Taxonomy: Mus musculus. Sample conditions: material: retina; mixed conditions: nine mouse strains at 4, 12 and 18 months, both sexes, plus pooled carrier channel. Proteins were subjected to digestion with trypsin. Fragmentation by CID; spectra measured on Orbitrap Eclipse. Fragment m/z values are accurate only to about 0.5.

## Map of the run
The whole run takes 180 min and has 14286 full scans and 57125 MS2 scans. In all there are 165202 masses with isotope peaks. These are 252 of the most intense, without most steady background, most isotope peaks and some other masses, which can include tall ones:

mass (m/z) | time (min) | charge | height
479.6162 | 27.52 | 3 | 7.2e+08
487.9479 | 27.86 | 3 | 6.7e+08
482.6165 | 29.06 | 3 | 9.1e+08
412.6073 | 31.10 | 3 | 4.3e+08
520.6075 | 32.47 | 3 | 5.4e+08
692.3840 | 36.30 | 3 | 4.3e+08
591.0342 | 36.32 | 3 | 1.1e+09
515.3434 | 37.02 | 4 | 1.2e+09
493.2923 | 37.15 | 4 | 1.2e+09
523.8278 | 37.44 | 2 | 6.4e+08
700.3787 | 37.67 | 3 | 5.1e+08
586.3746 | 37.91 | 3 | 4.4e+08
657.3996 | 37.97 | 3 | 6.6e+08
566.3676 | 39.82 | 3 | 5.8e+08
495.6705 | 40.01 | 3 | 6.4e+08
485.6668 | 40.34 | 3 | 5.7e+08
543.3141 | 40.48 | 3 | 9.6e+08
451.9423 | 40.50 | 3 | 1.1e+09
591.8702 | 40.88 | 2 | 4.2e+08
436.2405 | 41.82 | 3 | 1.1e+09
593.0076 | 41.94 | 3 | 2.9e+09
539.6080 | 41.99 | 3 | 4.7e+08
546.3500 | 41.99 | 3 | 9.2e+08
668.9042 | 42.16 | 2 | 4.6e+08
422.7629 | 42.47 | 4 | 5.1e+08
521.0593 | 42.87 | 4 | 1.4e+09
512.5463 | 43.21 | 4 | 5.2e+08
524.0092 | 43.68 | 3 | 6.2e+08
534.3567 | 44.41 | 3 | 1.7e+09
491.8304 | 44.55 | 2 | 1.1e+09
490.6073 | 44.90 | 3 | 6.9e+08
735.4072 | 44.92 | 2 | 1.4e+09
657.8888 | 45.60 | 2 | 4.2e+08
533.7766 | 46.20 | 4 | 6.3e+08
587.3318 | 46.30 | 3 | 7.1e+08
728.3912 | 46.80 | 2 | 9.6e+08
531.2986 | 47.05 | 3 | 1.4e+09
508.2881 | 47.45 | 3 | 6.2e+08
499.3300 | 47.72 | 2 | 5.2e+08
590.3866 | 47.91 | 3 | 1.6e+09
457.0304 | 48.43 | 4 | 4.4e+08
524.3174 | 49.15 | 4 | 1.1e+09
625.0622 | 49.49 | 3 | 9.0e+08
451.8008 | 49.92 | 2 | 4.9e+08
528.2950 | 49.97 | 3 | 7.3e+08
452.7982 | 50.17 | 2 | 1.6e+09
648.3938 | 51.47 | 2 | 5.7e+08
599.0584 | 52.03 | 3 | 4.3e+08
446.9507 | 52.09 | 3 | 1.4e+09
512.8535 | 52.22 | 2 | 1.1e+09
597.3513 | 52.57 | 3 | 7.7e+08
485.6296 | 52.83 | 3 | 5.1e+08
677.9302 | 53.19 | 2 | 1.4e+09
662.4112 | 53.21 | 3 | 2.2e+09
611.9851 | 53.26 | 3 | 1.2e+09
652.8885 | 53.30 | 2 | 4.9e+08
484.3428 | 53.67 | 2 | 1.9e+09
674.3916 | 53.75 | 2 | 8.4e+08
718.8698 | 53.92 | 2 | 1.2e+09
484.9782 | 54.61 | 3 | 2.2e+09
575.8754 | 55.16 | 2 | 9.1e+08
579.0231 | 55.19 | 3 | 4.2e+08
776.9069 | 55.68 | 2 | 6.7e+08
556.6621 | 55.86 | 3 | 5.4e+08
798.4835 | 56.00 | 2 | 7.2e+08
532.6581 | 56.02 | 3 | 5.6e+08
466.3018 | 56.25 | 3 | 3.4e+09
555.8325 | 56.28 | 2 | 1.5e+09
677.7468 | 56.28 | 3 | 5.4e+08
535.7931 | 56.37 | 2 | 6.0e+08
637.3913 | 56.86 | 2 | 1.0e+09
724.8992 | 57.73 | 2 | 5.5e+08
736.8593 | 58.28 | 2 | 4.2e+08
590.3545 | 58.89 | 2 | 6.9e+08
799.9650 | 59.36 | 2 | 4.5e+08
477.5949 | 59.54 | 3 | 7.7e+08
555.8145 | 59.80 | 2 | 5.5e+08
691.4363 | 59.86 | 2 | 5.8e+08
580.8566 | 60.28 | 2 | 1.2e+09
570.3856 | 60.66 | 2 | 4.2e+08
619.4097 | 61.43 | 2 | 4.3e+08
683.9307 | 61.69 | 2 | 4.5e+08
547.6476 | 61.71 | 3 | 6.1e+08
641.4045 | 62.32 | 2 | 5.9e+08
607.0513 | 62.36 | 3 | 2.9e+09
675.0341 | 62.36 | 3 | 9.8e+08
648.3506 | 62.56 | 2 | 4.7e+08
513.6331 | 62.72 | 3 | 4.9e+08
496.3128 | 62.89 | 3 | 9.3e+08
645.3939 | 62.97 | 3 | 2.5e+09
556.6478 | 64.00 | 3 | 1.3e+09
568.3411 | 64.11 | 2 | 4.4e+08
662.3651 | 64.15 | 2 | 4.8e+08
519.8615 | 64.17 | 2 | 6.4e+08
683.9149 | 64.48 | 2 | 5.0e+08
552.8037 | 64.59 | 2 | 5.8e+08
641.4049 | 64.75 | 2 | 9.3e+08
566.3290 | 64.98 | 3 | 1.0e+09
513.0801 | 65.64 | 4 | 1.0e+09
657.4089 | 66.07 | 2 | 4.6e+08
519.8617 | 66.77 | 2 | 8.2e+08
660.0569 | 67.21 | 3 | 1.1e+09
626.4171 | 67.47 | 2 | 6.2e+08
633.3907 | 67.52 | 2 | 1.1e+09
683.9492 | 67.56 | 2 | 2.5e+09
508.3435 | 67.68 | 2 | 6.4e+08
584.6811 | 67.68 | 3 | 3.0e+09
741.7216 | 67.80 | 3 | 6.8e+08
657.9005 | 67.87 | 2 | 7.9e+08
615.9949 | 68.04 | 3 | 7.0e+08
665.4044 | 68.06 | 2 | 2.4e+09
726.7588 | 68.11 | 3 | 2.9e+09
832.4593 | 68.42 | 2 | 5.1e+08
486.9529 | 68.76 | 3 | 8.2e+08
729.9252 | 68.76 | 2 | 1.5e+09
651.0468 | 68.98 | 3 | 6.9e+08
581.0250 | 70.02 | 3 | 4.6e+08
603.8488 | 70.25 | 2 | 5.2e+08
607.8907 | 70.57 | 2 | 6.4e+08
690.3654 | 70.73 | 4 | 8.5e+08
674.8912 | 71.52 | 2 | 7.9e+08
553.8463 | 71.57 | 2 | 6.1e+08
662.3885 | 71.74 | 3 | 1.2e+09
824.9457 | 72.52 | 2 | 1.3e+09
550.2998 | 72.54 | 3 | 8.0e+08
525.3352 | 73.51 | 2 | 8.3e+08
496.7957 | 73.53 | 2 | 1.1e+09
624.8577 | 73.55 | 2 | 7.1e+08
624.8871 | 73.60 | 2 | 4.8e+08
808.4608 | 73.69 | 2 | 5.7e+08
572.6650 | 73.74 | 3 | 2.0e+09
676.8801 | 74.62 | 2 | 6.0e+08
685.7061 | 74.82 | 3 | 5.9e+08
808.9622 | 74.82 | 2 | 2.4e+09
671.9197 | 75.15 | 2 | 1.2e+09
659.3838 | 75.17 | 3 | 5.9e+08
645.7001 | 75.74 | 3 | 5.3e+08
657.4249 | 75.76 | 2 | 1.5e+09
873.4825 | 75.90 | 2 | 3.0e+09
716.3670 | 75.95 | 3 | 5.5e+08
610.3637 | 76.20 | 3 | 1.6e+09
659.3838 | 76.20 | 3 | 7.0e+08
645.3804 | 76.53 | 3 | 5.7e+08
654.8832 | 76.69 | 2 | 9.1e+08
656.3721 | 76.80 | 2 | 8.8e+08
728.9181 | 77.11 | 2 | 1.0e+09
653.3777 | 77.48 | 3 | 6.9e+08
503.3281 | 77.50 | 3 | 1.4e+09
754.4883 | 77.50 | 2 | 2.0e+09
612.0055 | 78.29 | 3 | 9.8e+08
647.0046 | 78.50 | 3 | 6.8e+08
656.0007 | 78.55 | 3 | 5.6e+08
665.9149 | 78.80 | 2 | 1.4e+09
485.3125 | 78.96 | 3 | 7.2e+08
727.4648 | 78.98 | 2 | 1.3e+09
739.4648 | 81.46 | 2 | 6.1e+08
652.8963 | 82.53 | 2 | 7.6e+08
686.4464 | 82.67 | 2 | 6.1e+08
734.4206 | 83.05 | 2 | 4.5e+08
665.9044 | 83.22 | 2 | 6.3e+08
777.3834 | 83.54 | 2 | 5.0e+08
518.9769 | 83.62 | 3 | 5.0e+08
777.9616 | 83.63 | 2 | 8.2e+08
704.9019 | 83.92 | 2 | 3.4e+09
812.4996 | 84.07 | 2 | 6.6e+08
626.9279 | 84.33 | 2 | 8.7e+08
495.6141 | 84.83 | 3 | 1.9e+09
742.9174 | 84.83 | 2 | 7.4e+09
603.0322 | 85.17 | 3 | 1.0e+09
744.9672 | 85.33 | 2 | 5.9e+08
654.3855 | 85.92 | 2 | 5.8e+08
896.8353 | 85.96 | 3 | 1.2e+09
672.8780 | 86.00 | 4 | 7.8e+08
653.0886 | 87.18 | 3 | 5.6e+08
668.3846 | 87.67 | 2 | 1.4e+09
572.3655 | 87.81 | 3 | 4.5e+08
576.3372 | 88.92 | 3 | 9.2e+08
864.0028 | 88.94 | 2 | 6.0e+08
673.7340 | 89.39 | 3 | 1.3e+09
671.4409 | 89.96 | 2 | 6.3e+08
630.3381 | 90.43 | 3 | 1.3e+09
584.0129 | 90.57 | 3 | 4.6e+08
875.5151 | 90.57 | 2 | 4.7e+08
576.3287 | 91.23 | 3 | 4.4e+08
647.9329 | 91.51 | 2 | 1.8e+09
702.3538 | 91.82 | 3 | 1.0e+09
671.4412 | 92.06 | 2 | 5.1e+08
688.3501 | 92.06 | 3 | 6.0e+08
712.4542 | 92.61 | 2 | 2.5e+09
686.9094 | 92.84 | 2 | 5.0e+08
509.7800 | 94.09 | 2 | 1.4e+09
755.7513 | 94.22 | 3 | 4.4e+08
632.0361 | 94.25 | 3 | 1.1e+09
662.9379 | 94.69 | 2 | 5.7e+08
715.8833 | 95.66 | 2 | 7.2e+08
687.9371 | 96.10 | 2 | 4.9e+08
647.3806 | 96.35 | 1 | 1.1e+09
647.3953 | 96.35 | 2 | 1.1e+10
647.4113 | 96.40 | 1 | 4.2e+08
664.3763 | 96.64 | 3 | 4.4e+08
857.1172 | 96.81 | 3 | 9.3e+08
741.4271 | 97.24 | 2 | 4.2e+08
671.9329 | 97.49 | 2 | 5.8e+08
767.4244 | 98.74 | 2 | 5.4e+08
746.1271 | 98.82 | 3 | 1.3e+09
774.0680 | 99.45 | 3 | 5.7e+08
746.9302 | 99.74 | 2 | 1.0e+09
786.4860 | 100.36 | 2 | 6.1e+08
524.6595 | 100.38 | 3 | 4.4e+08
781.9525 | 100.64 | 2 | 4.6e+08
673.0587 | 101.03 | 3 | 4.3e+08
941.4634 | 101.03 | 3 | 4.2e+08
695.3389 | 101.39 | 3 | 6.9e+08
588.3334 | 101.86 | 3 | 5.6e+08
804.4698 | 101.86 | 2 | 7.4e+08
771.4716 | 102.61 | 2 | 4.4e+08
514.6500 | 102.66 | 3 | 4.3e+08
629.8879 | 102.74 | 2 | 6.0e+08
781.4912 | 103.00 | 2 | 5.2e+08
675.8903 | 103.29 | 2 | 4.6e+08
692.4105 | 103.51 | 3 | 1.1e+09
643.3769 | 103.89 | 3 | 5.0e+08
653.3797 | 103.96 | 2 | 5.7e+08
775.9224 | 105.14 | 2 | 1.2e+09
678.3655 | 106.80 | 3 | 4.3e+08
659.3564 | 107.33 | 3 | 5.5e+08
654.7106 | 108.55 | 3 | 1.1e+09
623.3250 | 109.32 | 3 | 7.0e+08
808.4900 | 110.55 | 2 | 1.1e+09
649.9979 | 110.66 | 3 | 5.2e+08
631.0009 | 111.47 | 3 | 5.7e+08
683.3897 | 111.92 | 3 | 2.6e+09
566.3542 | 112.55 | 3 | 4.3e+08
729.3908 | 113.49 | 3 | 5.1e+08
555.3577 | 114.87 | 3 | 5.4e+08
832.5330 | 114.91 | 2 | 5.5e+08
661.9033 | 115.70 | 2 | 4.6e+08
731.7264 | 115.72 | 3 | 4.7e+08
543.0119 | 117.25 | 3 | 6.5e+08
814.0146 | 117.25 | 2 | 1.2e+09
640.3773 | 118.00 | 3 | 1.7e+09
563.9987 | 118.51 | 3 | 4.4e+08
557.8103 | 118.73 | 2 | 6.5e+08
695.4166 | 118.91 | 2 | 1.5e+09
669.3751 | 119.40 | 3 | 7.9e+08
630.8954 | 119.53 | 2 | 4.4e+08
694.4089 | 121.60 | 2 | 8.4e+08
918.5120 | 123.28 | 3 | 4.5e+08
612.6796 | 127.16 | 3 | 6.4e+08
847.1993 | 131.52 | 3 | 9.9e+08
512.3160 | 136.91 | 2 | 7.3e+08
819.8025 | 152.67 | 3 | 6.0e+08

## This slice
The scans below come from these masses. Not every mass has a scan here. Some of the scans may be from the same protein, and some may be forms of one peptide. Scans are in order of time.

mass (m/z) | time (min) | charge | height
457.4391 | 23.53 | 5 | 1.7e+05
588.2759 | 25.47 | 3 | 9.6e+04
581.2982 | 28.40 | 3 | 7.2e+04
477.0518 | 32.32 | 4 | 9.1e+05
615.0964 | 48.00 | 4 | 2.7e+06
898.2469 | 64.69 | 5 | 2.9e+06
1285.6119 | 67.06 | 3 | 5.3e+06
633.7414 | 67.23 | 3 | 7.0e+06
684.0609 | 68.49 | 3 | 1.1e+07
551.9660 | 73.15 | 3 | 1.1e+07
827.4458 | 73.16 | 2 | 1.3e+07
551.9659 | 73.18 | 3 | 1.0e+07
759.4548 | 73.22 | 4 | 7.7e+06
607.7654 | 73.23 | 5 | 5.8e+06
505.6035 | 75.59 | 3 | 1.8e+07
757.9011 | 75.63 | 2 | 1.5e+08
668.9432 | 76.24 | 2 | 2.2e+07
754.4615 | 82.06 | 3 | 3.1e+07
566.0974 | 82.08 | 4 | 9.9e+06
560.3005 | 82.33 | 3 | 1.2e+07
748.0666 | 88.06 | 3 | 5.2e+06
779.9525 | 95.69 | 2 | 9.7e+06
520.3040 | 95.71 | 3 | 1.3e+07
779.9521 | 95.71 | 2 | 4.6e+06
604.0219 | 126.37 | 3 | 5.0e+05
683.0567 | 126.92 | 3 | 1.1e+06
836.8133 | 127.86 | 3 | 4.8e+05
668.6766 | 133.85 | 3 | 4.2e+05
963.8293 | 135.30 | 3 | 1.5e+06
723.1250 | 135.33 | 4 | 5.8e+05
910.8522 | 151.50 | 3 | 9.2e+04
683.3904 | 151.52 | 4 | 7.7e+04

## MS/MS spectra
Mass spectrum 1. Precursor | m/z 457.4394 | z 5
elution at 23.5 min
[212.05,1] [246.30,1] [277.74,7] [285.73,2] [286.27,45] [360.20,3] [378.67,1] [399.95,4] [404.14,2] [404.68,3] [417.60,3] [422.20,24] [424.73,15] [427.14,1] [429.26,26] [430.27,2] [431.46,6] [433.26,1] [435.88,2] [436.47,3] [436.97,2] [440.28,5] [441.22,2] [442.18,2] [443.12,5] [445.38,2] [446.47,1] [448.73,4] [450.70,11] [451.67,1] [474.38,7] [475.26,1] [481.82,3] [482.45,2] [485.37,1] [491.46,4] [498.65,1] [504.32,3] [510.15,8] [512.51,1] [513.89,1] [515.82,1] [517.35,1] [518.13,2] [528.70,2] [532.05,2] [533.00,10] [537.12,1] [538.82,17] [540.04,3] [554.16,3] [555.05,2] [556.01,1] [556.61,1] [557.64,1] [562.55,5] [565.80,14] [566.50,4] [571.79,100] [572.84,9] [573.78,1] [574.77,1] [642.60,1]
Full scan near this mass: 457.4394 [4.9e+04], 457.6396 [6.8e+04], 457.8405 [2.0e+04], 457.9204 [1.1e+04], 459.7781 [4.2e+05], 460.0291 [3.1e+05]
Top candidate: (+304.21)-GAEGHPGERPPHSVPNNAR - 0.95
Protein: N-alpha-acetyltransferase 30 (Naa30, Q8CES0)
Annotated peaks:
286.27 → y(5)^2+
474.38 → y(4)
475.26 → y(4) isotope
538.82 → b(13)^3+
562.55 → b(3)
571.79 → b(14)^3+ or y(5)

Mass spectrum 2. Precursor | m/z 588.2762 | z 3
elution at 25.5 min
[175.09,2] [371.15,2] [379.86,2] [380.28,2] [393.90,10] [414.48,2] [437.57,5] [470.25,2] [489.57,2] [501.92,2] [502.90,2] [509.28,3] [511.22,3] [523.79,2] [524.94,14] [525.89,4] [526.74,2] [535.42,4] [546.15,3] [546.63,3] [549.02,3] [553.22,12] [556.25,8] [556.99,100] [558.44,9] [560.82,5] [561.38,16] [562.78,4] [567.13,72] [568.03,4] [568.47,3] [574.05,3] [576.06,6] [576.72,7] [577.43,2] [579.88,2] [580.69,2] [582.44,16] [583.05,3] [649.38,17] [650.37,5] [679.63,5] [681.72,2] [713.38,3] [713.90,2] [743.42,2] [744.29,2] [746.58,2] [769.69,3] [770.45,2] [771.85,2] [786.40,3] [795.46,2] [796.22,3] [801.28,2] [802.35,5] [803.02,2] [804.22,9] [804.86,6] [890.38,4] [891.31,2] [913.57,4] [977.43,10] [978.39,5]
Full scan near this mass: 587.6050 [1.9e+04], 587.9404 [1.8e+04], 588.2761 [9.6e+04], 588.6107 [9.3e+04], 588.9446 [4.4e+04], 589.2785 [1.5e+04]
Top candidate: (+304.21)-NTEHSM(+15.99)NYQYR - 0.99
Protein: Interleukin enhancer-binding factor 3 (Ilf3, Q9Z1X4)
Annotated peaks:
175.09 → y(1)
393.90 → b(4)^2+
582.44 → precursor-H2O^3+
649.38 → b(3) or b(8)^2+
713.38 → b(9)^2+
743.42 → y(5)
786.40 → b(4)
890.38 → y(6)
891.31 → y(6) isotope
977.43 → y(7)
978.39 → y(7) isotope

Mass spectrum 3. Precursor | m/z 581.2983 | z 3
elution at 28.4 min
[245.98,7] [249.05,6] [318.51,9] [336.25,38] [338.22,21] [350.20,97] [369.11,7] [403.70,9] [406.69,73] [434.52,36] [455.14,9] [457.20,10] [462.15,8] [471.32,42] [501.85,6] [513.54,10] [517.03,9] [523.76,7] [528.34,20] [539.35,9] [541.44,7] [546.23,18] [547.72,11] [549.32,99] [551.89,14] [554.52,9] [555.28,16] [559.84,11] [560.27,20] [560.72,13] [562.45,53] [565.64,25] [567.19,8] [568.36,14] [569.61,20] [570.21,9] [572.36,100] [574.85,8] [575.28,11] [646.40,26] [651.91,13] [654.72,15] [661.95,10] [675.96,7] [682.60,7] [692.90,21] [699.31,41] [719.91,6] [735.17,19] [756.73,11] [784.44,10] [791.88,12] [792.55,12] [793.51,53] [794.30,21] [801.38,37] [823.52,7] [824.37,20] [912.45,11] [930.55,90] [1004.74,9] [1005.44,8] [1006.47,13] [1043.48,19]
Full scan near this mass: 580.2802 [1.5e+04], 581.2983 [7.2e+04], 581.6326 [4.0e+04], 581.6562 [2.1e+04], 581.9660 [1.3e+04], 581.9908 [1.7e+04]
Top candidate: (+304.21)-EQHIENDPTQAR - 0.99
Protein: Cilia- and flagella-associated protein 97 (Cfap97, Q6ZPR1)
Annotated peaks:
245.98 → y(2)
350.20 → b(3)^2+
406.69 → b(4)^2+
434.52 → b(1)
471.32 → b(5)^2+
528.34 → b(6)^2+
555.28 → y(5)-NH3
562.45 → b(2)
572.36 → y(5)
654.72 → y(11)^2+
675.96 → b(9)-H2O^2+
699.31 → b(3)
801.38 → y(7)
930.55 → y(8)
1043.48 → y(9)

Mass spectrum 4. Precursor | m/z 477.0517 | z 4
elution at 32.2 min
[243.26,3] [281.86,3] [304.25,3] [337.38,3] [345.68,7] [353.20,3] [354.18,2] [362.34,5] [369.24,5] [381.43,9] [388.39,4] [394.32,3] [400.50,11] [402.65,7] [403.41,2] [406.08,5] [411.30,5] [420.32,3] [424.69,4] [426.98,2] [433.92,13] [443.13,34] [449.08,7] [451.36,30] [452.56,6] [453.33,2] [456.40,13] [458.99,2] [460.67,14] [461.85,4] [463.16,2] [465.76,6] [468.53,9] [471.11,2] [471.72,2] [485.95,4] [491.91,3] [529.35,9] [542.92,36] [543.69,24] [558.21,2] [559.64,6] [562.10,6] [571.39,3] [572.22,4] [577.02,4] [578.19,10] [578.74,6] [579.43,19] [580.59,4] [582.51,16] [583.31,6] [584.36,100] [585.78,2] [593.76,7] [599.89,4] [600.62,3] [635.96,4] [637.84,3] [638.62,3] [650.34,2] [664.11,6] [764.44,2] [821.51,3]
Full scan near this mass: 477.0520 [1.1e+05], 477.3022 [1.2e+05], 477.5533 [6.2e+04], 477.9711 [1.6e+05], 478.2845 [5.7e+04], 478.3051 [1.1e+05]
Top candidate: (+304.21)-K(+304.21)PLHGGQQK(+304.21) - 0.99
Protein: Interleukin enhancer-binding factor 3 (Ilf3, Q9Z1X4)
Annotated peaks:
381.43 → b(5)^3+
400.50 → b(6)^3+
443.13 → b(7)^3+
451.36 → y(1)
452.56 → y(1) isotope
542.92 → b(4)^2+
579.43 → y(2)
580.59 → y(2) isotope
584.36 → y(8)^2+
764.44 → y(4)
821.51 → y(5)

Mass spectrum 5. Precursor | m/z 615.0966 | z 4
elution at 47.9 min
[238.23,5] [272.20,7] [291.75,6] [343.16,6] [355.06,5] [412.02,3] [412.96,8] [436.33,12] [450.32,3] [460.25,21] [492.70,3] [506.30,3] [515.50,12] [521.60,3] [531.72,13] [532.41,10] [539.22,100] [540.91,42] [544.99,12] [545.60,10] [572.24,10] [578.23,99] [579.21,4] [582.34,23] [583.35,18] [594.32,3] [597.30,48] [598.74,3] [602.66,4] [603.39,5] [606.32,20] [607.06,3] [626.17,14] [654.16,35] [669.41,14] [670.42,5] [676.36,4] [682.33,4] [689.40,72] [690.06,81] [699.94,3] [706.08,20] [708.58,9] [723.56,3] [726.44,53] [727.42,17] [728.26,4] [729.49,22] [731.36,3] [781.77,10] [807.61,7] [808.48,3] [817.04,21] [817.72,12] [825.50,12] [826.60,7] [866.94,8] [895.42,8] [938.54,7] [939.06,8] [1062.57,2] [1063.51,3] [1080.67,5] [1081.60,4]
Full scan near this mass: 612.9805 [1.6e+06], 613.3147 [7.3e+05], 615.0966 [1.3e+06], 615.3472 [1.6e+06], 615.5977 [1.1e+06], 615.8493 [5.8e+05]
Top candidate: (+304.21)-RAPAAQPPAAAAPSAVGSPAAAPR - 0.99
Protein: Coiled-coil-helix-coiled-coil-helix domain-containing protein 2 (Chchd2, Q9D1L0)
Annotated peaks:
272.20 → y(2)
291.75 → y(6)^2+
343.16 → y(3)
450.32 → b(6)^2+
532.41 → b(2)
540.91 → y(12)^2+
582.34 → y(6)
654.16 → b(11)^2+
669.41 → y(7)
670.42 → y(7) isotope
689.40 → b(12)^2+
726.44 → y(8)
727.42 → y(8) isotope
731.36 → y(17)^2+
781.77 → b(14)^2+
817.04 → b(15)^2+
825.50 → y(9)
826.60 → y(9) isotope
895.42 → b(17)^2+
938.54 → b(18)^2+
1062.57 → y(12)-H2O
1080.67 → y(12)
1081.60 → y(12) isotope

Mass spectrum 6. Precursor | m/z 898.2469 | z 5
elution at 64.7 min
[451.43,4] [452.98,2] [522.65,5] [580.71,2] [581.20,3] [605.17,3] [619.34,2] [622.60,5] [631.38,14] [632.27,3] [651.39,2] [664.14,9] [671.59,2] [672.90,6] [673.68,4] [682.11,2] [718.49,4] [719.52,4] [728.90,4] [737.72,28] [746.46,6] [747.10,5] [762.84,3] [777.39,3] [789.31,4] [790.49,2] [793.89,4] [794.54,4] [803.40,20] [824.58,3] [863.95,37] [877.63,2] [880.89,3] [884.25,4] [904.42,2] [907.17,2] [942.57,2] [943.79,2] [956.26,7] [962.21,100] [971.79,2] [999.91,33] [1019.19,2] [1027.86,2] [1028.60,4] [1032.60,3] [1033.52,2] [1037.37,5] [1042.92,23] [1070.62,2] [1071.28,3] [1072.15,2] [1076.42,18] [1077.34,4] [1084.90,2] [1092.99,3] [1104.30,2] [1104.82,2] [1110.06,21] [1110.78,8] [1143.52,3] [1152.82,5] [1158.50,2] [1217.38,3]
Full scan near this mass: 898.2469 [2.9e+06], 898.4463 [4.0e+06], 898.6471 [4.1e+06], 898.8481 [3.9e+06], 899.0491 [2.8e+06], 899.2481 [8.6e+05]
Top candidate: (+304.21)-QADVADQQTTELPAEN(+0.98)GETENQSPASEEEK(+304.21)EAK(+304.21) - 0.35; alternatively (+304.21)-QADVADQQTTELPAENGETEN(+0.98)QSPASEEEK(+304.21)EAK(+304.21) - 0.15
Protein: Non-histone chromosomal protein HMG-14 (Hmgn1, P18608), if the peptide is right
Annotated peaks (first sequence):
451.43 → y(1)
619.34 → b(3)
631.38 → b(9)^2+
718.49 → b(4)
789.31 → b(5)
790.49 → b(5) isotope
803.40 → b(12)^2+
863.95 → y(10)^2+
904.42 → b(6)
962.21 → y(21)^3+
999.91 → y(22)^3+ or b(16)-H2O^2+
1032.60 → b(7)
1033.52 → b(7) isotope
1042.92 → y(23)^3+
1076.42 → y(24)^3+
1110.06 → y(25)^3+

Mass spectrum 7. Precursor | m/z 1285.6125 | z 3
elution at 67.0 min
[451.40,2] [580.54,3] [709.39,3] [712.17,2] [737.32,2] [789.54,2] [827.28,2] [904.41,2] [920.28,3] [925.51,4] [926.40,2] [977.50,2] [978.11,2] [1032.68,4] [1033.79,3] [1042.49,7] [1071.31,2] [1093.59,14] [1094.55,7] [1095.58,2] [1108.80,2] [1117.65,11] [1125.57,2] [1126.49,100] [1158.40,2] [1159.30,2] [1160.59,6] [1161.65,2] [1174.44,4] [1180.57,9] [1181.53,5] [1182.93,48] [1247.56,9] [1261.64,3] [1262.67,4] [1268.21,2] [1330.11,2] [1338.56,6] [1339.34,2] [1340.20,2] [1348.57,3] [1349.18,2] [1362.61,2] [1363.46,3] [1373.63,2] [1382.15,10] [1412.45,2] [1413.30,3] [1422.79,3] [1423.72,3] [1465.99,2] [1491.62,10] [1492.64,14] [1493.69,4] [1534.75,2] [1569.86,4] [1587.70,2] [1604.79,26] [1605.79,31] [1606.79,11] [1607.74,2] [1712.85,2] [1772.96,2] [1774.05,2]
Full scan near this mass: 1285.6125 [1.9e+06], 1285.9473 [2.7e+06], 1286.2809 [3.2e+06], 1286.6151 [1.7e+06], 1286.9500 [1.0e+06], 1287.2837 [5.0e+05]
Top candidate: (+304.21)-QADVADQQTTELPAEN(+0.98)GETENQSPASEEEK(+304.21) - 0.60; alternatively (+304.21)-QADVADQQTTELPAENGETEN(+0.98)QSPASEEEK(+304.21) - 0.30; alternatively (+304.21)-QADVADQQTTELPAENGETENQ(+0.98)SPASEEEK(+304.21) - 0.05
Protein: Non-histone chromosomal protein HMG-14 (Hmgn1, P18608)
Annotated peaks (first sequence):
709.39 → y(3)
904.41 → b(6)
925.51 → y(5)
926.40 → y(5) isotope
1032.68 → b(7)
1093.59 → y(7)
1094.55 → y(7) isotope
1126.49 → y(18)^2+
1160.59 → b(8)
1161.65 → b(8) isotope
1180.57 → y(8)
1181.53 → y(8) isotope
1182.93 → y(19)^2+
1247.56 → y(20)^2+
1261.64 → b(9)
1362.61 → b(10)
1412.45 → y(23)^2+
1422.79 → y(10)
1491.62 → b(11)
1604.79 → b(12)
1605.79 → b(12) isotope

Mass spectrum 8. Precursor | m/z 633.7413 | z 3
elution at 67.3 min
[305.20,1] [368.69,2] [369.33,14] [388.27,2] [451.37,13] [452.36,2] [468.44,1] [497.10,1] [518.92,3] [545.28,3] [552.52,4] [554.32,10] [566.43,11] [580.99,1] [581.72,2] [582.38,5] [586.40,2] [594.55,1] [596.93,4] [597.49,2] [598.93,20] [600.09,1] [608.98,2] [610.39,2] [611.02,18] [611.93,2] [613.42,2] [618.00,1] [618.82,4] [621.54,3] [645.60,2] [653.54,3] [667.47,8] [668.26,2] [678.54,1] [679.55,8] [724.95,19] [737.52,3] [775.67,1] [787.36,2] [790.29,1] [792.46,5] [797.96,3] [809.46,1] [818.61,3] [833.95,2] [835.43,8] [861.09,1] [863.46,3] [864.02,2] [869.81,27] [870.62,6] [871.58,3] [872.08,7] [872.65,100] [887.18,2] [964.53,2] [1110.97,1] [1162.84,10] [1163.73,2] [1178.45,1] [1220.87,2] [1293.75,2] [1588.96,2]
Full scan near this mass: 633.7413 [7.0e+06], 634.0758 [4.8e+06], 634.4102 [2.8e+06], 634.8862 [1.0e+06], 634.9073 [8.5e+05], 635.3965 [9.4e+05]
Top candidate: (+304.21)-K(+304.21)PTTALLDK(+304.21) - 0.99
Protein: Interleukin enhancer-binding factor 3 (Ilf3, Q9Z1X4)
Annotated peaks:
369.33 → b(1)^2+
451.37 → y(1)
452.36 → y(1) isotope
518.92 → b(4)^2+
554.32 → b(5)^2+
566.43 → y(2)
581.72 → y(8)^2+
611.02 → b(6)^2+
667.47 → b(7)^2+
679.55 → y(3)
724.95 → b(8)^2+
737.52 → b(1)
792.46 → y(4)
863.46 → y(5)
1162.84 → y(8)
1163.73 → y(8) isotope
1220.87 → b(6)

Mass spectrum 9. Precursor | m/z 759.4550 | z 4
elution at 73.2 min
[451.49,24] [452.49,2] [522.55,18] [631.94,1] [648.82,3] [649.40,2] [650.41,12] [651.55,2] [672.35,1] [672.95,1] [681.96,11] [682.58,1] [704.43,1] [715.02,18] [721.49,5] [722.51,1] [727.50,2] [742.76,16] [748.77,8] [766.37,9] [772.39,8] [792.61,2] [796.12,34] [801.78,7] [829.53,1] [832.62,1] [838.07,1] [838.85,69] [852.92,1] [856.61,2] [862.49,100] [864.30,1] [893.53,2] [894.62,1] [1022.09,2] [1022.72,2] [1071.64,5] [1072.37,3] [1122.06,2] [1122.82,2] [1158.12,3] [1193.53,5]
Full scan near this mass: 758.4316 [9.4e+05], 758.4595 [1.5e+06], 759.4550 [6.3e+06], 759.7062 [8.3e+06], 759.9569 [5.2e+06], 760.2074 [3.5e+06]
Top candidate: (+304.21)-QK(+304.21)YPHLQVIGGNVVTAAQAK(+304.21) - 0.99
Protein: Inosine-5'-monophosphate dehydrogenase 1 (Impdh1, P50096)
Annotated peaks:
451.49 → y(1)
452.49 → y(1) isotope
522.55 → y(2)
648.82 → b(12)^3+
650.41 → y(3)
651.55 → y(3) isotope
681.96 → b(13)^3+
715.02 → b(14)^3+
721.49 → y(4)
722.51 → y(4) isotope
748.77 → b(15)^3+
766.37 → y(13)^2+ or b(16)-H2O^3+
772.39 → b(16)^3+
796.12 → b(17)^3+
838.85 → b(18)^3+
862.49 → b(19)^3+
893.53 → y(6)
894.62 → y(6) isotope
1022.09 → b(13)^2+
1071.64 → b(14)^2+
1122.06 → b(15)^2+
1158.12 → b(16)^2+
1193.53 → b(17)^2+

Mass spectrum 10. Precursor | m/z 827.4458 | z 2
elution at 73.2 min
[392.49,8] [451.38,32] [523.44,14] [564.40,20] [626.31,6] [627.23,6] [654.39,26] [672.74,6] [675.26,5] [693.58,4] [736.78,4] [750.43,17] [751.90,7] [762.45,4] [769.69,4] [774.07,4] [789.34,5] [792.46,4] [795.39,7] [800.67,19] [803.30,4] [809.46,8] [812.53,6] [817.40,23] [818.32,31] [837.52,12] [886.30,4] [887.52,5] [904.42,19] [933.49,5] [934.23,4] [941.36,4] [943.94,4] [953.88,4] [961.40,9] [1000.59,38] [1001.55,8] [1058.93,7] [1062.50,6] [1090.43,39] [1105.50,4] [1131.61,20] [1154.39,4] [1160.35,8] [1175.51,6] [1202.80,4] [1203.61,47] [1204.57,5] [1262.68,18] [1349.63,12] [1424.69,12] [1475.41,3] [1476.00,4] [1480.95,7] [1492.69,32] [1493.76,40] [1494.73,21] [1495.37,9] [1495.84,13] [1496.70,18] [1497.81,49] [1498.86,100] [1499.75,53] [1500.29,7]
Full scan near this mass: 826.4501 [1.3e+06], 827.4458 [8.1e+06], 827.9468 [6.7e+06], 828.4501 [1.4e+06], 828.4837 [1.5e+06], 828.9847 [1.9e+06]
Top candidate: (+304.21)-SMMYSGELK(+304.21) - 0.99
Protein: Inosine-5'-monophosphate dehydrogenase 1 (Impdh1, P50096)
Annotated peaks:
451.38 → y(1)
523.44 → b(2)
564.40 → y(2)
626.31 → a(3)
654.39 → b(3)
693.58 → y(3)
750.43 → y(4)
789.34 → a(4)
817.40 → b(4)
818.32 → precursor-H2O^2+
837.52 → y(5)
904.42 → b(5)
933.49 → a(6)
961.40 → b(6)
1000.59 → y(6)
1001.55 → y(6) isotope
1062.50 → a(7)
1090.43 → b(7)
1131.61 → y(7)
1175.51 → a(8)
1203.61 → b(8)
1204.57 → b(8) isotope
1262.68 → y(8)

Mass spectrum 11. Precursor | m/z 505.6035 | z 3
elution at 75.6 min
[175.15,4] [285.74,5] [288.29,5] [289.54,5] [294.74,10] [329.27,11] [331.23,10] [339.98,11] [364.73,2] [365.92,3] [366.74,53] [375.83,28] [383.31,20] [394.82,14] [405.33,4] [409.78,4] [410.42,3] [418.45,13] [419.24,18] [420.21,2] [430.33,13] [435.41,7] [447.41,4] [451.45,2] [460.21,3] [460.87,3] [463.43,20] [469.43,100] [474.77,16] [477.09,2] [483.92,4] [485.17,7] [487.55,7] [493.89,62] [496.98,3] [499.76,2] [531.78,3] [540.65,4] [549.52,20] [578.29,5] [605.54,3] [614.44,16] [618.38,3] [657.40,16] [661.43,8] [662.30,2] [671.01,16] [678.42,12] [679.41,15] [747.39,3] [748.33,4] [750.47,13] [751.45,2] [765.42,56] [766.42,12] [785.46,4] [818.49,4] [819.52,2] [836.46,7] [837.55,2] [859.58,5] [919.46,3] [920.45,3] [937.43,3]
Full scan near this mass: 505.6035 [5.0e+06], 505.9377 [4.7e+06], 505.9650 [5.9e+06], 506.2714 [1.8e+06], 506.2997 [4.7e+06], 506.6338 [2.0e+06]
Top candidate: (+304.21)-IC(+57.02)TASENFLR - 0.99
Protein: Neuronal membrane glycoprotein M6-a (Gpm6a, P35802)
Annotated peaks:
175.15 → y(1)
288.29 → y(2)
339.98 → y(5)^2+
375.83 → b(4)^2+
383.31 → y(6)^2+
418.45 → b(1)
435.41 → y(3)
469.43 → y(8)^2+
474.77 → b(6)-H2O^2+
483.92 → b(6)^2+
549.52 → y(9)^2+
578.29 → b(2)
614.44 → b(8)^2+
661.43 → b(3)-H2O or y(5)-NH3
671.01 → b(9)^2+
678.42 → y(5)
679.41 → b(3)
747.39 → y(6)-H2O
750.47 → b(4)
751.45 → b(4) isotope
765.42 → y(6)
766.42 → y(6) isotope
818.49 → y(7)-H2O
836.46 → y(7)
937.43 → y(8)

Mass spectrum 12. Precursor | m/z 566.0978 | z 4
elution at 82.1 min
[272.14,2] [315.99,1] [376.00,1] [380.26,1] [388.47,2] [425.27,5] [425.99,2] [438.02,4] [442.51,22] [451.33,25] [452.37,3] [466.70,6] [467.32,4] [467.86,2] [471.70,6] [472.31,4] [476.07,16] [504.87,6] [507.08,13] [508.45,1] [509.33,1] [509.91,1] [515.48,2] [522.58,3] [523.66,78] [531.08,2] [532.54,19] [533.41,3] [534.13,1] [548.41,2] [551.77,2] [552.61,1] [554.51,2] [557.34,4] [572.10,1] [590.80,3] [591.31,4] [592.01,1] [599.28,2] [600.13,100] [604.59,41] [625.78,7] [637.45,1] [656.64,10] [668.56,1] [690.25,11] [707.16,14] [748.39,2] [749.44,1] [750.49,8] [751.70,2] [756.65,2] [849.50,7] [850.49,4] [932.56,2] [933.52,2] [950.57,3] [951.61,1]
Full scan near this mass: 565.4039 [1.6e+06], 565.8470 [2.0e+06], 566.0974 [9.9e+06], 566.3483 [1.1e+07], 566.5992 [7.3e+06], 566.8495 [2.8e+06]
Top candidate: (+304.21)-QFGIVTIGEEK(+304.21)K(+304.21) - 0.99
Protein: Neuronal membrane glycoprotein M6-a (Gpm6a, P35802)
Annotated peaks:
442.51 → y(2)^2+
451.33 → y(1)
452.37 → y(1) isotope
476.07 → b(6)^2+
507.08 → y(3)^2+
523.66 → b(7)-H2O^2+
532.54 → b(7)^2+
600.13 → y(5)^2+
604.59 → y(11)-H2O^3+ or b(11)^3+
656.64 → y(6)^2+
690.25 → b(10)^2+
707.16 → y(7)^2+
750.49 → b(4)
849.50 → b(5)
850.49 → b(5) isotope
950.57 → b(6)
951.61 → b(6) isotope

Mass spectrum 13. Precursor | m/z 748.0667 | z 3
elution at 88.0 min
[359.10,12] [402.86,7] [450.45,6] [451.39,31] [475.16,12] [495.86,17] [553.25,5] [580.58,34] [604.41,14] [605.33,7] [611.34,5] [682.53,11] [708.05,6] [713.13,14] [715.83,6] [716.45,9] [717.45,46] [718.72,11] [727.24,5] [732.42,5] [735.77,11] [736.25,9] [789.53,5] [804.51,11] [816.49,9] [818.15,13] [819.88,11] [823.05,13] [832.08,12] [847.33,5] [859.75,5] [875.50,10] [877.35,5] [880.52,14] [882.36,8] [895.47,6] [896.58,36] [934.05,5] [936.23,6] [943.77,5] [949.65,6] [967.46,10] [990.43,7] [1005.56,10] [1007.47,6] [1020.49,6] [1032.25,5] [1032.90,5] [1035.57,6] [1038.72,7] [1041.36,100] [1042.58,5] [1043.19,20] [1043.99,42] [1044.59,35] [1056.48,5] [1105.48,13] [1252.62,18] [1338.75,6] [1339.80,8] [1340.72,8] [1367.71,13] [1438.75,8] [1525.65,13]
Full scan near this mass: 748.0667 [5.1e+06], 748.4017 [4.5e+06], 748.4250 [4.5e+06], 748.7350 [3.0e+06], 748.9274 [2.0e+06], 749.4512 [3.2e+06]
Top candidate: (+304.21)-ALDIYSAVDDASHEK(+304.21) - 0.99
Protein: Cocaine- and amphetamine-regulated transcript protein (Cartpt, P56388)
Annotated peaks:
359.10 → y(3)^2+ or b(4)^2+
402.86 → y(4)^2+
451.39 → y(1)
495.86 → y(6)^2+
553.25 → y(7)^2+
580.58 → y(2)
604.41 → b(3)
605.33 → b(3) isotope
717.45 → y(3) or b(4)
804.51 → y(4)
819.88 → y(12)^2+
823.05 → b(13)-H2O^2+
832.08 → b(13)^2+
875.50 → y(5)
877.35 → y(13)^2+
880.52 → b(5)
896.58 → b(14)^2+
934.05 → y(14)^2+
949.65 → b(6)-H2O
967.46 → b(6)
990.43 → y(6)
1020.49 → b(7)-H2O
1038.72 → b(7)
1105.48 → y(7)
1252.62 → b(9)
1367.71 → b(10)
1438.75 → b(11)
1525.65 → y(11) or b(12)

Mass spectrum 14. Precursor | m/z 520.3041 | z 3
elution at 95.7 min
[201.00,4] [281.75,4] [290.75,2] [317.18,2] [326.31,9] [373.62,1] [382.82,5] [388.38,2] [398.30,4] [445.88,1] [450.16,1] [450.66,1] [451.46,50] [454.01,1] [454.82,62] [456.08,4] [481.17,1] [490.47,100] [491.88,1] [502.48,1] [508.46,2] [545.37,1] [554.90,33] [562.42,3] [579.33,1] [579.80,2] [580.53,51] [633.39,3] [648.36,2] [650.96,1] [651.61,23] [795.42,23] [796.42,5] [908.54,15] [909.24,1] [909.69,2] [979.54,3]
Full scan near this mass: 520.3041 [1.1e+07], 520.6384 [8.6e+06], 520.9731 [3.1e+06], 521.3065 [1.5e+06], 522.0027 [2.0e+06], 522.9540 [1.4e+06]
Top candidate: (+304.21)-DIDFLAEK(+304.21) - 0.99
Protein: Inosine-5'-monophosphate dehydrogenase 1 (Impdh1, P50096)
Annotated peaks:
290.75 → y(2)^2+
326.31 → y(3)^2+
382.82 → y(4)^2+
398.30 → b(4)^2+
451.46 → y(1)
454.82 → b(5)^2+
490.47 → b(6)^2+
554.90 → b(7)^2+
562.42 → y(2)-H2O
580.53 → y(2)
633.39 → y(3)-H2O
648.36 → b(3)
651.61 → y(3)
795.42 → b(4)
796.42 → b(4) isotope
908.54 → b(5)
979.54 → b(6)

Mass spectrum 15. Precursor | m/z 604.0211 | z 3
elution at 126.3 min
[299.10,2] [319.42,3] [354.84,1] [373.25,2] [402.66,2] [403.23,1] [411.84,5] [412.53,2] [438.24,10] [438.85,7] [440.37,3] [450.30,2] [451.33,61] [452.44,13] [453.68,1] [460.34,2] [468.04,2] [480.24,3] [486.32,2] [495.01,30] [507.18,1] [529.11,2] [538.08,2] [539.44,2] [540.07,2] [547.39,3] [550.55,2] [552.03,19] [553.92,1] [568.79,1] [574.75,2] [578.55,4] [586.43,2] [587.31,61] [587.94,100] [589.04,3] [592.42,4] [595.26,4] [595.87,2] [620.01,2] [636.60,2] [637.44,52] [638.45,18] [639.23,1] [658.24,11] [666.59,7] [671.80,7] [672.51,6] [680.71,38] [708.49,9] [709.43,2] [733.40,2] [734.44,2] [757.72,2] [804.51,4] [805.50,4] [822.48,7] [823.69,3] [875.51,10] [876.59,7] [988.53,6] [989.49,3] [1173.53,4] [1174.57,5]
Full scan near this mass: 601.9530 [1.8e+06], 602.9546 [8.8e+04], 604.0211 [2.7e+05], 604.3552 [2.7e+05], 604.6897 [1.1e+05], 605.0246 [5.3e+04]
Top candidate: (+304.21)-ELWAALNAWK(+304.21) - 0.99
Protein: Grancalcin (Gca, Q8VC88)
Annotated peaks:
411.84 → y(4)^2+
438.24 → b(5)^2+
451.33 → y(1)
452.44 → y(1) isotope
495.01 → b(6)^2+
539.44 → y(7)^2+
547.39 → b(2)
552.03 → b(7)^2+
587.31 → b(8)^2+
637.44 → y(2)
638.45 → y(2) isotope
680.71 → b(9)^2+
708.49 → y(3)
709.43 → y(3) isotope
805.50 → y(4)-NH3
822.48 → y(4)
875.51 → b(5)
876.59 → b(5) isotope
988.53 → b(6)
989.49 → b(6) isotope
1173.53 → b(8)

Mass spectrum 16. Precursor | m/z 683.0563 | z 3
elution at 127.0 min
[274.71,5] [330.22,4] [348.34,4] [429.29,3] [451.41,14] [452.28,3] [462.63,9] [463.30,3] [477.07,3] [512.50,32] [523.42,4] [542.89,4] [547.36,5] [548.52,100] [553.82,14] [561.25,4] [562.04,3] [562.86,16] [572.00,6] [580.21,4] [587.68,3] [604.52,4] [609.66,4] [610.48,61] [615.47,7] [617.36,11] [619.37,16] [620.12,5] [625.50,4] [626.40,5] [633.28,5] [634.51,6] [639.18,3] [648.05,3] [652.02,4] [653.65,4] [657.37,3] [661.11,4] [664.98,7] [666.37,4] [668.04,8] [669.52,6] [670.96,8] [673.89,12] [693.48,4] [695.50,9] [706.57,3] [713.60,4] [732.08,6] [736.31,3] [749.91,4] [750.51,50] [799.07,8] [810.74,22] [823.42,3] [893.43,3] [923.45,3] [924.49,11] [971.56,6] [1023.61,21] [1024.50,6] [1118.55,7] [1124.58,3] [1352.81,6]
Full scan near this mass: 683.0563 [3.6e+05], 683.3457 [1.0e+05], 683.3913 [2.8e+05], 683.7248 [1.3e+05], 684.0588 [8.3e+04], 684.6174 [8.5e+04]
Top candidate: (+304.21)-MGFGNLVTLDFPK(+304.21) - 0.99
Protein: Serine/threonine-protein kinase TAO3 (Taok3, Q8BYC6)
Annotated peaks:
348.34 → y(3)^2+
451.41 → y(1)
452.28 → y(1) isotope
462.63 → y(5)^2+ or b(6)^2+
512.50 → b(7)^2+
548.52 → y(2)
619.37 → b(9)^2+ or y(8)^2+
668.04 → b(10)-H2O^2+
695.50 → y(3)
750.51 → b(11)^2+
799.07 → b(12)^2+
810.74 → y(4)
924.49 → b(6)
1023.61 → b(7)
1024.50 → b(7) isotope
1352.81 → b(10)

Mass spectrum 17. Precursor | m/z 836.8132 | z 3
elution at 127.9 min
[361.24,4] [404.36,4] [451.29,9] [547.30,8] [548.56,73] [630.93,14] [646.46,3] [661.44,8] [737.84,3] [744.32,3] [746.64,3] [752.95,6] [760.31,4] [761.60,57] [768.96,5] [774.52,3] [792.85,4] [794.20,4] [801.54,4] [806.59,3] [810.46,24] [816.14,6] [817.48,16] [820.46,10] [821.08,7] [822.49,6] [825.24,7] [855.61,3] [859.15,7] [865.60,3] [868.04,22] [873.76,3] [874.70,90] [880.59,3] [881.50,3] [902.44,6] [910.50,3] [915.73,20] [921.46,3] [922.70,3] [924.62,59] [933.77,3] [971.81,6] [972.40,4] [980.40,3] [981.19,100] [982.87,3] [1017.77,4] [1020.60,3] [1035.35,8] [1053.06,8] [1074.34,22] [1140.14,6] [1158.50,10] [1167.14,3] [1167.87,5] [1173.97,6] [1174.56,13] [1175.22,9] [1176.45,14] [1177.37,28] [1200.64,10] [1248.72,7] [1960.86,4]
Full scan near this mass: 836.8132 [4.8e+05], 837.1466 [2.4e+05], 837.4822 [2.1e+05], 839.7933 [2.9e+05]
Top candidate: (+304.21)-VLEDVREDMLETLIPK(+304.21) - 0.99
Protein: G-patch domain and KOW motifs-containing protein (Gpkow, Q56A08)
Annotated peaks:
404.36 → b(1)
451.29 → y(1)
548.56 → y(2)
630.93 → b(8)^2+
646.46 → b(3)
661.44 → y(3)
752.95 → b(10)^2+
761.60 → b(4)
774.52 → y(4)
816.14 → y(11)-H2O^2+
817.48 → b(11)^2+
825.24 → y(11)^2+
865.60 → y(12)-H2O^2+
868.04 → b(12)^2+
874.70 → y(12)^2+
915.73 → b(13)-H2O^2+
924.62 → b(13)^2+
981.19 → b(14)^2+
1020.60 → b(15)-H2O^2+
1053.06 → y(15)^2+
1248.72 → y(8)

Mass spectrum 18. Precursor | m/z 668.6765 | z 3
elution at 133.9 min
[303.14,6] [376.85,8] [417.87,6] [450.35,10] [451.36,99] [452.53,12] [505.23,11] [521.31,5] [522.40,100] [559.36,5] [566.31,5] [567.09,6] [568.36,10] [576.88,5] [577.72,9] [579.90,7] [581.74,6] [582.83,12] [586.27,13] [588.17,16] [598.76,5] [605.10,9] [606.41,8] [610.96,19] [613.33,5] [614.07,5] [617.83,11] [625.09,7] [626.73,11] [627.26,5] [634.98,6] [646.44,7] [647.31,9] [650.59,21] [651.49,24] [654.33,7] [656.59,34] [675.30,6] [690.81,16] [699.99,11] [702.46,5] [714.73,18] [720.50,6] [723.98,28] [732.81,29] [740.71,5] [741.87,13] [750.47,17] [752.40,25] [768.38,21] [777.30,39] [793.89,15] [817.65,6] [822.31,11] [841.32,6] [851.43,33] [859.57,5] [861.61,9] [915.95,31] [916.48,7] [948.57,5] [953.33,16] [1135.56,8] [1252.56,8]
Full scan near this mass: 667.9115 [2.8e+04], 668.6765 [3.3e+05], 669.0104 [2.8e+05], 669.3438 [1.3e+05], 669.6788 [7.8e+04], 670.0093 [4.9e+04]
Top candidate: (+42.01)-MEDSTSFITVVTEAK(+304.21) - 0.99
Protein: Oxysterol-binding protein 2 (Osbp2, Q5QNQ6)
Annotated peaks:
303.14 → b(2)
376.85 → y(4)^2+
451.36 → y(1)
452.53 → y(1) isotope
505.23 → b(4)
522.40 → y(2)
568.36 → b(10)-H2O^2+
577.72 → b(10)^2+
582.83 → y(8)^2+
588.17 → b(5)-H2O
617.83 → b(11)-H2O^2+
626.73 → b(11)^2+
651.49 → y(3)
656.59 → y(9)^2+
675.30 → b(6)-H2O
699.99 → y(10)^2+
732.81 → b(13)-H2O^2+
750.47 → y(11)^2+
752.40 → y(4)
768.38 → b(14)-H2O^2+
777.30 → b(14)^2+
793.89 → y(12)^2+
822.31 → b(7)-H2O
851.43 → y(5) or y(13)^2+
915.95 → y(14)^2+
953.33 → b(8)
1135.56 → b(10)-H2O
1252.56 → b(11)

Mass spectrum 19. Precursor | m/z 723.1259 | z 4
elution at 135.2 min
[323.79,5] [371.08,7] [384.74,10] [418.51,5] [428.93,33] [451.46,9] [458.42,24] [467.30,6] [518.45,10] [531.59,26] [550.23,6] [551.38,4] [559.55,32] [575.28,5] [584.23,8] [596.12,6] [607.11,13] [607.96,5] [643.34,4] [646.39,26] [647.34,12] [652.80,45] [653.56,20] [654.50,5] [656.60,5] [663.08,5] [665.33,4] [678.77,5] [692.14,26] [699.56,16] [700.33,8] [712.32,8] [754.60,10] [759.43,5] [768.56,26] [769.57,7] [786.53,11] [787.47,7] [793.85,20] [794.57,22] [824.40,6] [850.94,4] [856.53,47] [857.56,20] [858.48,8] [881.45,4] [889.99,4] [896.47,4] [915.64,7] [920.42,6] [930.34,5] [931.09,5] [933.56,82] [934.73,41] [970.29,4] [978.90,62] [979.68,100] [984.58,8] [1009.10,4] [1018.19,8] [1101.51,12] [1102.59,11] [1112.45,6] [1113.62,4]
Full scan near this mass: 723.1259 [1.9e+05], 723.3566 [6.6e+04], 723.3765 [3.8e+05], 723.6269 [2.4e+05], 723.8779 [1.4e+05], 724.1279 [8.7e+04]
Top candidate: (+304.21)-LLPASFPC(+57.02)IFGPGEDQPLSPEASR - 0.99
Protein: 5-oxoprolinase (Oplah, Q8K010)
Annotated peaks:
323.79 → y(6)^2+
418.51 → b(1)
428.93 → y(8)^2+
531.59 → b(2)
559.55 → y(5)
643.34 → y(12)^2+
646.39 → y(6)
647.34 → y(6) isotope
692.14 → y(13)^2+
699.56 → b(4)
754.60 → b(11)^2+
759.43 → y(7)
768.56 → b(5)-H2O
769.57 → b(5)-H2O isotope
786.53 → b(5)
787.47 → b(5) isotope
793.85 → y(15)^2+
856.53 → y(8)
857.56 → y(8) isotope
915.64 → b(6)-H2O
933.56 → b(6)
934.73 → b(6) isotope
978.90 → y(18)^2+
984.58 → y(9)

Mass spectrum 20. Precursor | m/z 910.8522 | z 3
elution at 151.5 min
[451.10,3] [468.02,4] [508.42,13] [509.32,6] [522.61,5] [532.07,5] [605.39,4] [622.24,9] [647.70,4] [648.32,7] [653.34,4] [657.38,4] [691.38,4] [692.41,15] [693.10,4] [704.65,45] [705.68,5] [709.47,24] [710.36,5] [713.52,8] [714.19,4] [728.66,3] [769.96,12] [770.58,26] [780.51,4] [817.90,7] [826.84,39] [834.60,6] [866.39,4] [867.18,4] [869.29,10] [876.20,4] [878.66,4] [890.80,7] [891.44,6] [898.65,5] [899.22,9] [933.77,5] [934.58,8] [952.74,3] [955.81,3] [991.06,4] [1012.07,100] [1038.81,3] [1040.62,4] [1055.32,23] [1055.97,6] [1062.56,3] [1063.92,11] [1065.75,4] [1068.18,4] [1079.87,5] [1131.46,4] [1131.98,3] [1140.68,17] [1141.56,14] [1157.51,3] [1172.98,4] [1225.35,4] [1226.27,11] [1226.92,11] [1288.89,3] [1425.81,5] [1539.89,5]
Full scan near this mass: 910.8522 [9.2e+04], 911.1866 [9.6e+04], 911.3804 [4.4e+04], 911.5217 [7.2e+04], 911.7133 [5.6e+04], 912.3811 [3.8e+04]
Top candidate: (+304.21)-TVTDLVEYSIIIEQLSNGK(+304.21) - 0.99
Protein: Dolichyl-diphosphooligosaccharide--protein glycosyltransferase 48 kDa subunit (Ddost, O54734)
Annotated peaks:
508.42 → y(2)
605.39 → y(3)-NH3
622.24 → y(3)
653.34 → y(9)^2+
691.38 → y(4)-H2O
692.41 → y(4)-NH3
704.65 → b(10)-H2O^2+
709.47 → y(4)
710.36 → y(4) isotope
713.52 → b(10)^2+
769.96 → b(11)^2+
826.84 → b(12)^2+
834.60 → b(5)
1012.07 → b(15)^2+
1055.32 → b(16)^2+
1140.68 → b(18)^2+
1425.81 → b(10)

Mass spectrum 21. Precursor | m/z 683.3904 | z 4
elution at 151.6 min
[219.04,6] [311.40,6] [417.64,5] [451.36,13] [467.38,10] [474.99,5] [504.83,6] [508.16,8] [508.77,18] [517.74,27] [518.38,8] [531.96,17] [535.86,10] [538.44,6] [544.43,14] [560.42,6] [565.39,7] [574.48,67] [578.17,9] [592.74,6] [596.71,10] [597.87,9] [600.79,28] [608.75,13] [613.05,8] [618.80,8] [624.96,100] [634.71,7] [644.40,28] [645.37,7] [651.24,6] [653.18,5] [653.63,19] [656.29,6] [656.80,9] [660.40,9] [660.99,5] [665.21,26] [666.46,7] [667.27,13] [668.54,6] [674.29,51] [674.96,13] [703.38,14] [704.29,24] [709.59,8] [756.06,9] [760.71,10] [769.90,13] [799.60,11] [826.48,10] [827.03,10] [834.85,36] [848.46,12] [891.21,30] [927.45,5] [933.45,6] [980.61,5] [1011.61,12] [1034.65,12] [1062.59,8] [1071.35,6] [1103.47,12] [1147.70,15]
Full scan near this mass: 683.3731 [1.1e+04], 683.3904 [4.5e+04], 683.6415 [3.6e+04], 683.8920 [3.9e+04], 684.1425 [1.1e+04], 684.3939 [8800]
Same neutral mass as scan 20, in a different charge state and at about the same time. Shared peaks include scan 20's b(5), y(2), y(4) and y(9)^2+.
Top candidate: (+304.21)-TVTDLVEYSIIIEQLSNGK(+304.21) - 0.99
Protein: Dolichyl-diphosphooligosaccharide--protein glycosyltransferase 48 kDa subunit (Ddost, O54734)
Annotated peaks:
451.36 → y(1)
508.77 → y(2)
653.63 → y(9)^2+
709.59 → y(4)
834.85 → b(5)
891.21 → b(13)^2+
1103.47 → b(17)-H2O^2+

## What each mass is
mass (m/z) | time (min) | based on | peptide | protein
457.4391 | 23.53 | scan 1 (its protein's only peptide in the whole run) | (+304.21)-GAEGHPGERPPHSVPNNAR | Naa30 (rests on one peptide)
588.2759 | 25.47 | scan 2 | (+304.21)-NTEHSM(+15.99)NYQYR | Ilf3
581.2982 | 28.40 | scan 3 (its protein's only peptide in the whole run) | (+304.21)-EQHIENDPTQAR | Cfap97 (rests on one peptide)
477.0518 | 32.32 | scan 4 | (+304.21)-K(+304.21)PLHGGQQK(+304.21) | Ilf3
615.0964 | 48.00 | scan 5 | (+304.21)-RAPAAQPPAAAAPSAVGSPAAAPR | Chchd2
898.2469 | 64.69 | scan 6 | (+304.21)-QADVADQQTTELPAEN(+0.98)GETENQSPASEEEK(+304.21)EAK(+304.21) (only a guess) | Hmgn1, if the peptide is right
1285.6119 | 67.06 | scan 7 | (+304.21)-QADVADQQTTELPAEN(+0.98)GETENQSPASEEEK(+304.21) (site uncertain) | Hmgn1
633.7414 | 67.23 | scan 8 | (+304.21)-K(+304.21)PTTALLDK(+304.21) | Ilf3
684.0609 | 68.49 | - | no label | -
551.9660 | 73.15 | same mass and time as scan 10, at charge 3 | (+304.21)-SMMYSGELK(+304.21) | Impdh1
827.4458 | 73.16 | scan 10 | (+304.21)-SMMYSGELK(+304.21) | Impdh1
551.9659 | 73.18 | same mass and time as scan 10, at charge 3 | (+304.21)-SMMYSGELK(+304.21) | Impdh1
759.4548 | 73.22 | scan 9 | (+304.21)-QK(+304.21)YPHLQVIGGNVVTAAQAK(+304.21) | Impdh1
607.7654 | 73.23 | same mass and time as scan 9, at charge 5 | (+304.21)-QK(+304.21)YPHLQVIGGNVVTAAQAK(+304.21) | Impdh1
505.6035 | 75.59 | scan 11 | (+304.21)-IC(+57.02)TASENFLR | Gpm6a
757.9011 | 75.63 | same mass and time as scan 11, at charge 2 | (+304.21)-IC(+57.02)TASENFLR | Gpm6a
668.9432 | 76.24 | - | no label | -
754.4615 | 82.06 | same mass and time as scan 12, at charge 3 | (+304.21)-QFGIVTIGEEK(+304.21)K(+304.21) | Gpm6a
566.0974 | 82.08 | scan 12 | (+304.21)-QFGIVTIGEEK(+304.21)K(+304.21) | Gpm6a
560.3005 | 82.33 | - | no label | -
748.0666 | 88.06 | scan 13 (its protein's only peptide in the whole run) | (+304.21)-ALDIYSAVDDASHEK(+304.21) | Cartpt (rests on one peptide)
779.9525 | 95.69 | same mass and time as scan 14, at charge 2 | (+304.21)-DIDFLAEK(+304.21) | Impdh1
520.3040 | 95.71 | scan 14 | (+304.21)-DIDFLAEK(+304.21) | Impdh1
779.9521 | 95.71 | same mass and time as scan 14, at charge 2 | (+304.21)-DIDFLAEK(+304.21) | Impdh1
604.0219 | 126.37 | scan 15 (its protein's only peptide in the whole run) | (+304.21)-ELWAALNAWK(+304.21) | Gca (rests on one peptide)
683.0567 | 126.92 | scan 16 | (+304.21)-MGFGNLVTLDFPK(+304.21) | Taok3
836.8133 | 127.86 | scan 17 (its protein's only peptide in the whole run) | (+304.21)-VLEDVREDMLETLIPK(+304.21) | Gpkow (rests on one peptide)
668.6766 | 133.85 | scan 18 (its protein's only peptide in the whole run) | (+42.01)-MEDSTSFITVVTEAK(+304.21) | Osbp2 (rests on one peptide)
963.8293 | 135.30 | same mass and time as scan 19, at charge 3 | (+304.21)-LLPASFPC(+57.02)IFGPGEDQPLSPEASR | Oplah
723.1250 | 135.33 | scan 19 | (+304.21)-LLPASFPC(+57.02)IFGPGEDQPLSPEASR | Oplah
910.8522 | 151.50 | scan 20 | (+304.21)-TVTDLVEYSIIIEQLSNGK(+304.21) | Ddost
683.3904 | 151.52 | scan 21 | (+304.21)-TVTDLVEYSIIIEQLSNGK(+304.21) | Ddost

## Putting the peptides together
- Scans 2, 4 and 8: 3 peptides of Interleukin enhancer-binding factor 3 (Ilf3, Q9Z1X4). These scans cover residues 119-127, 735-743 and 888-898 of its 898 residues.
- Scans 9, 10 and 14: 3 peptides of Inosine-5'-monophosphate dehydrogenase 1 (Impdh1, P50096). These scans cover residues 162-169, 292-311 and 481-489 of its 514 residues.
- Scans 11 and 12: 2 peptides of Neuronal membrane glycoprotein M6-a (Gpm6a, P35802). These scans cover residues 179-200 of its 278 residues.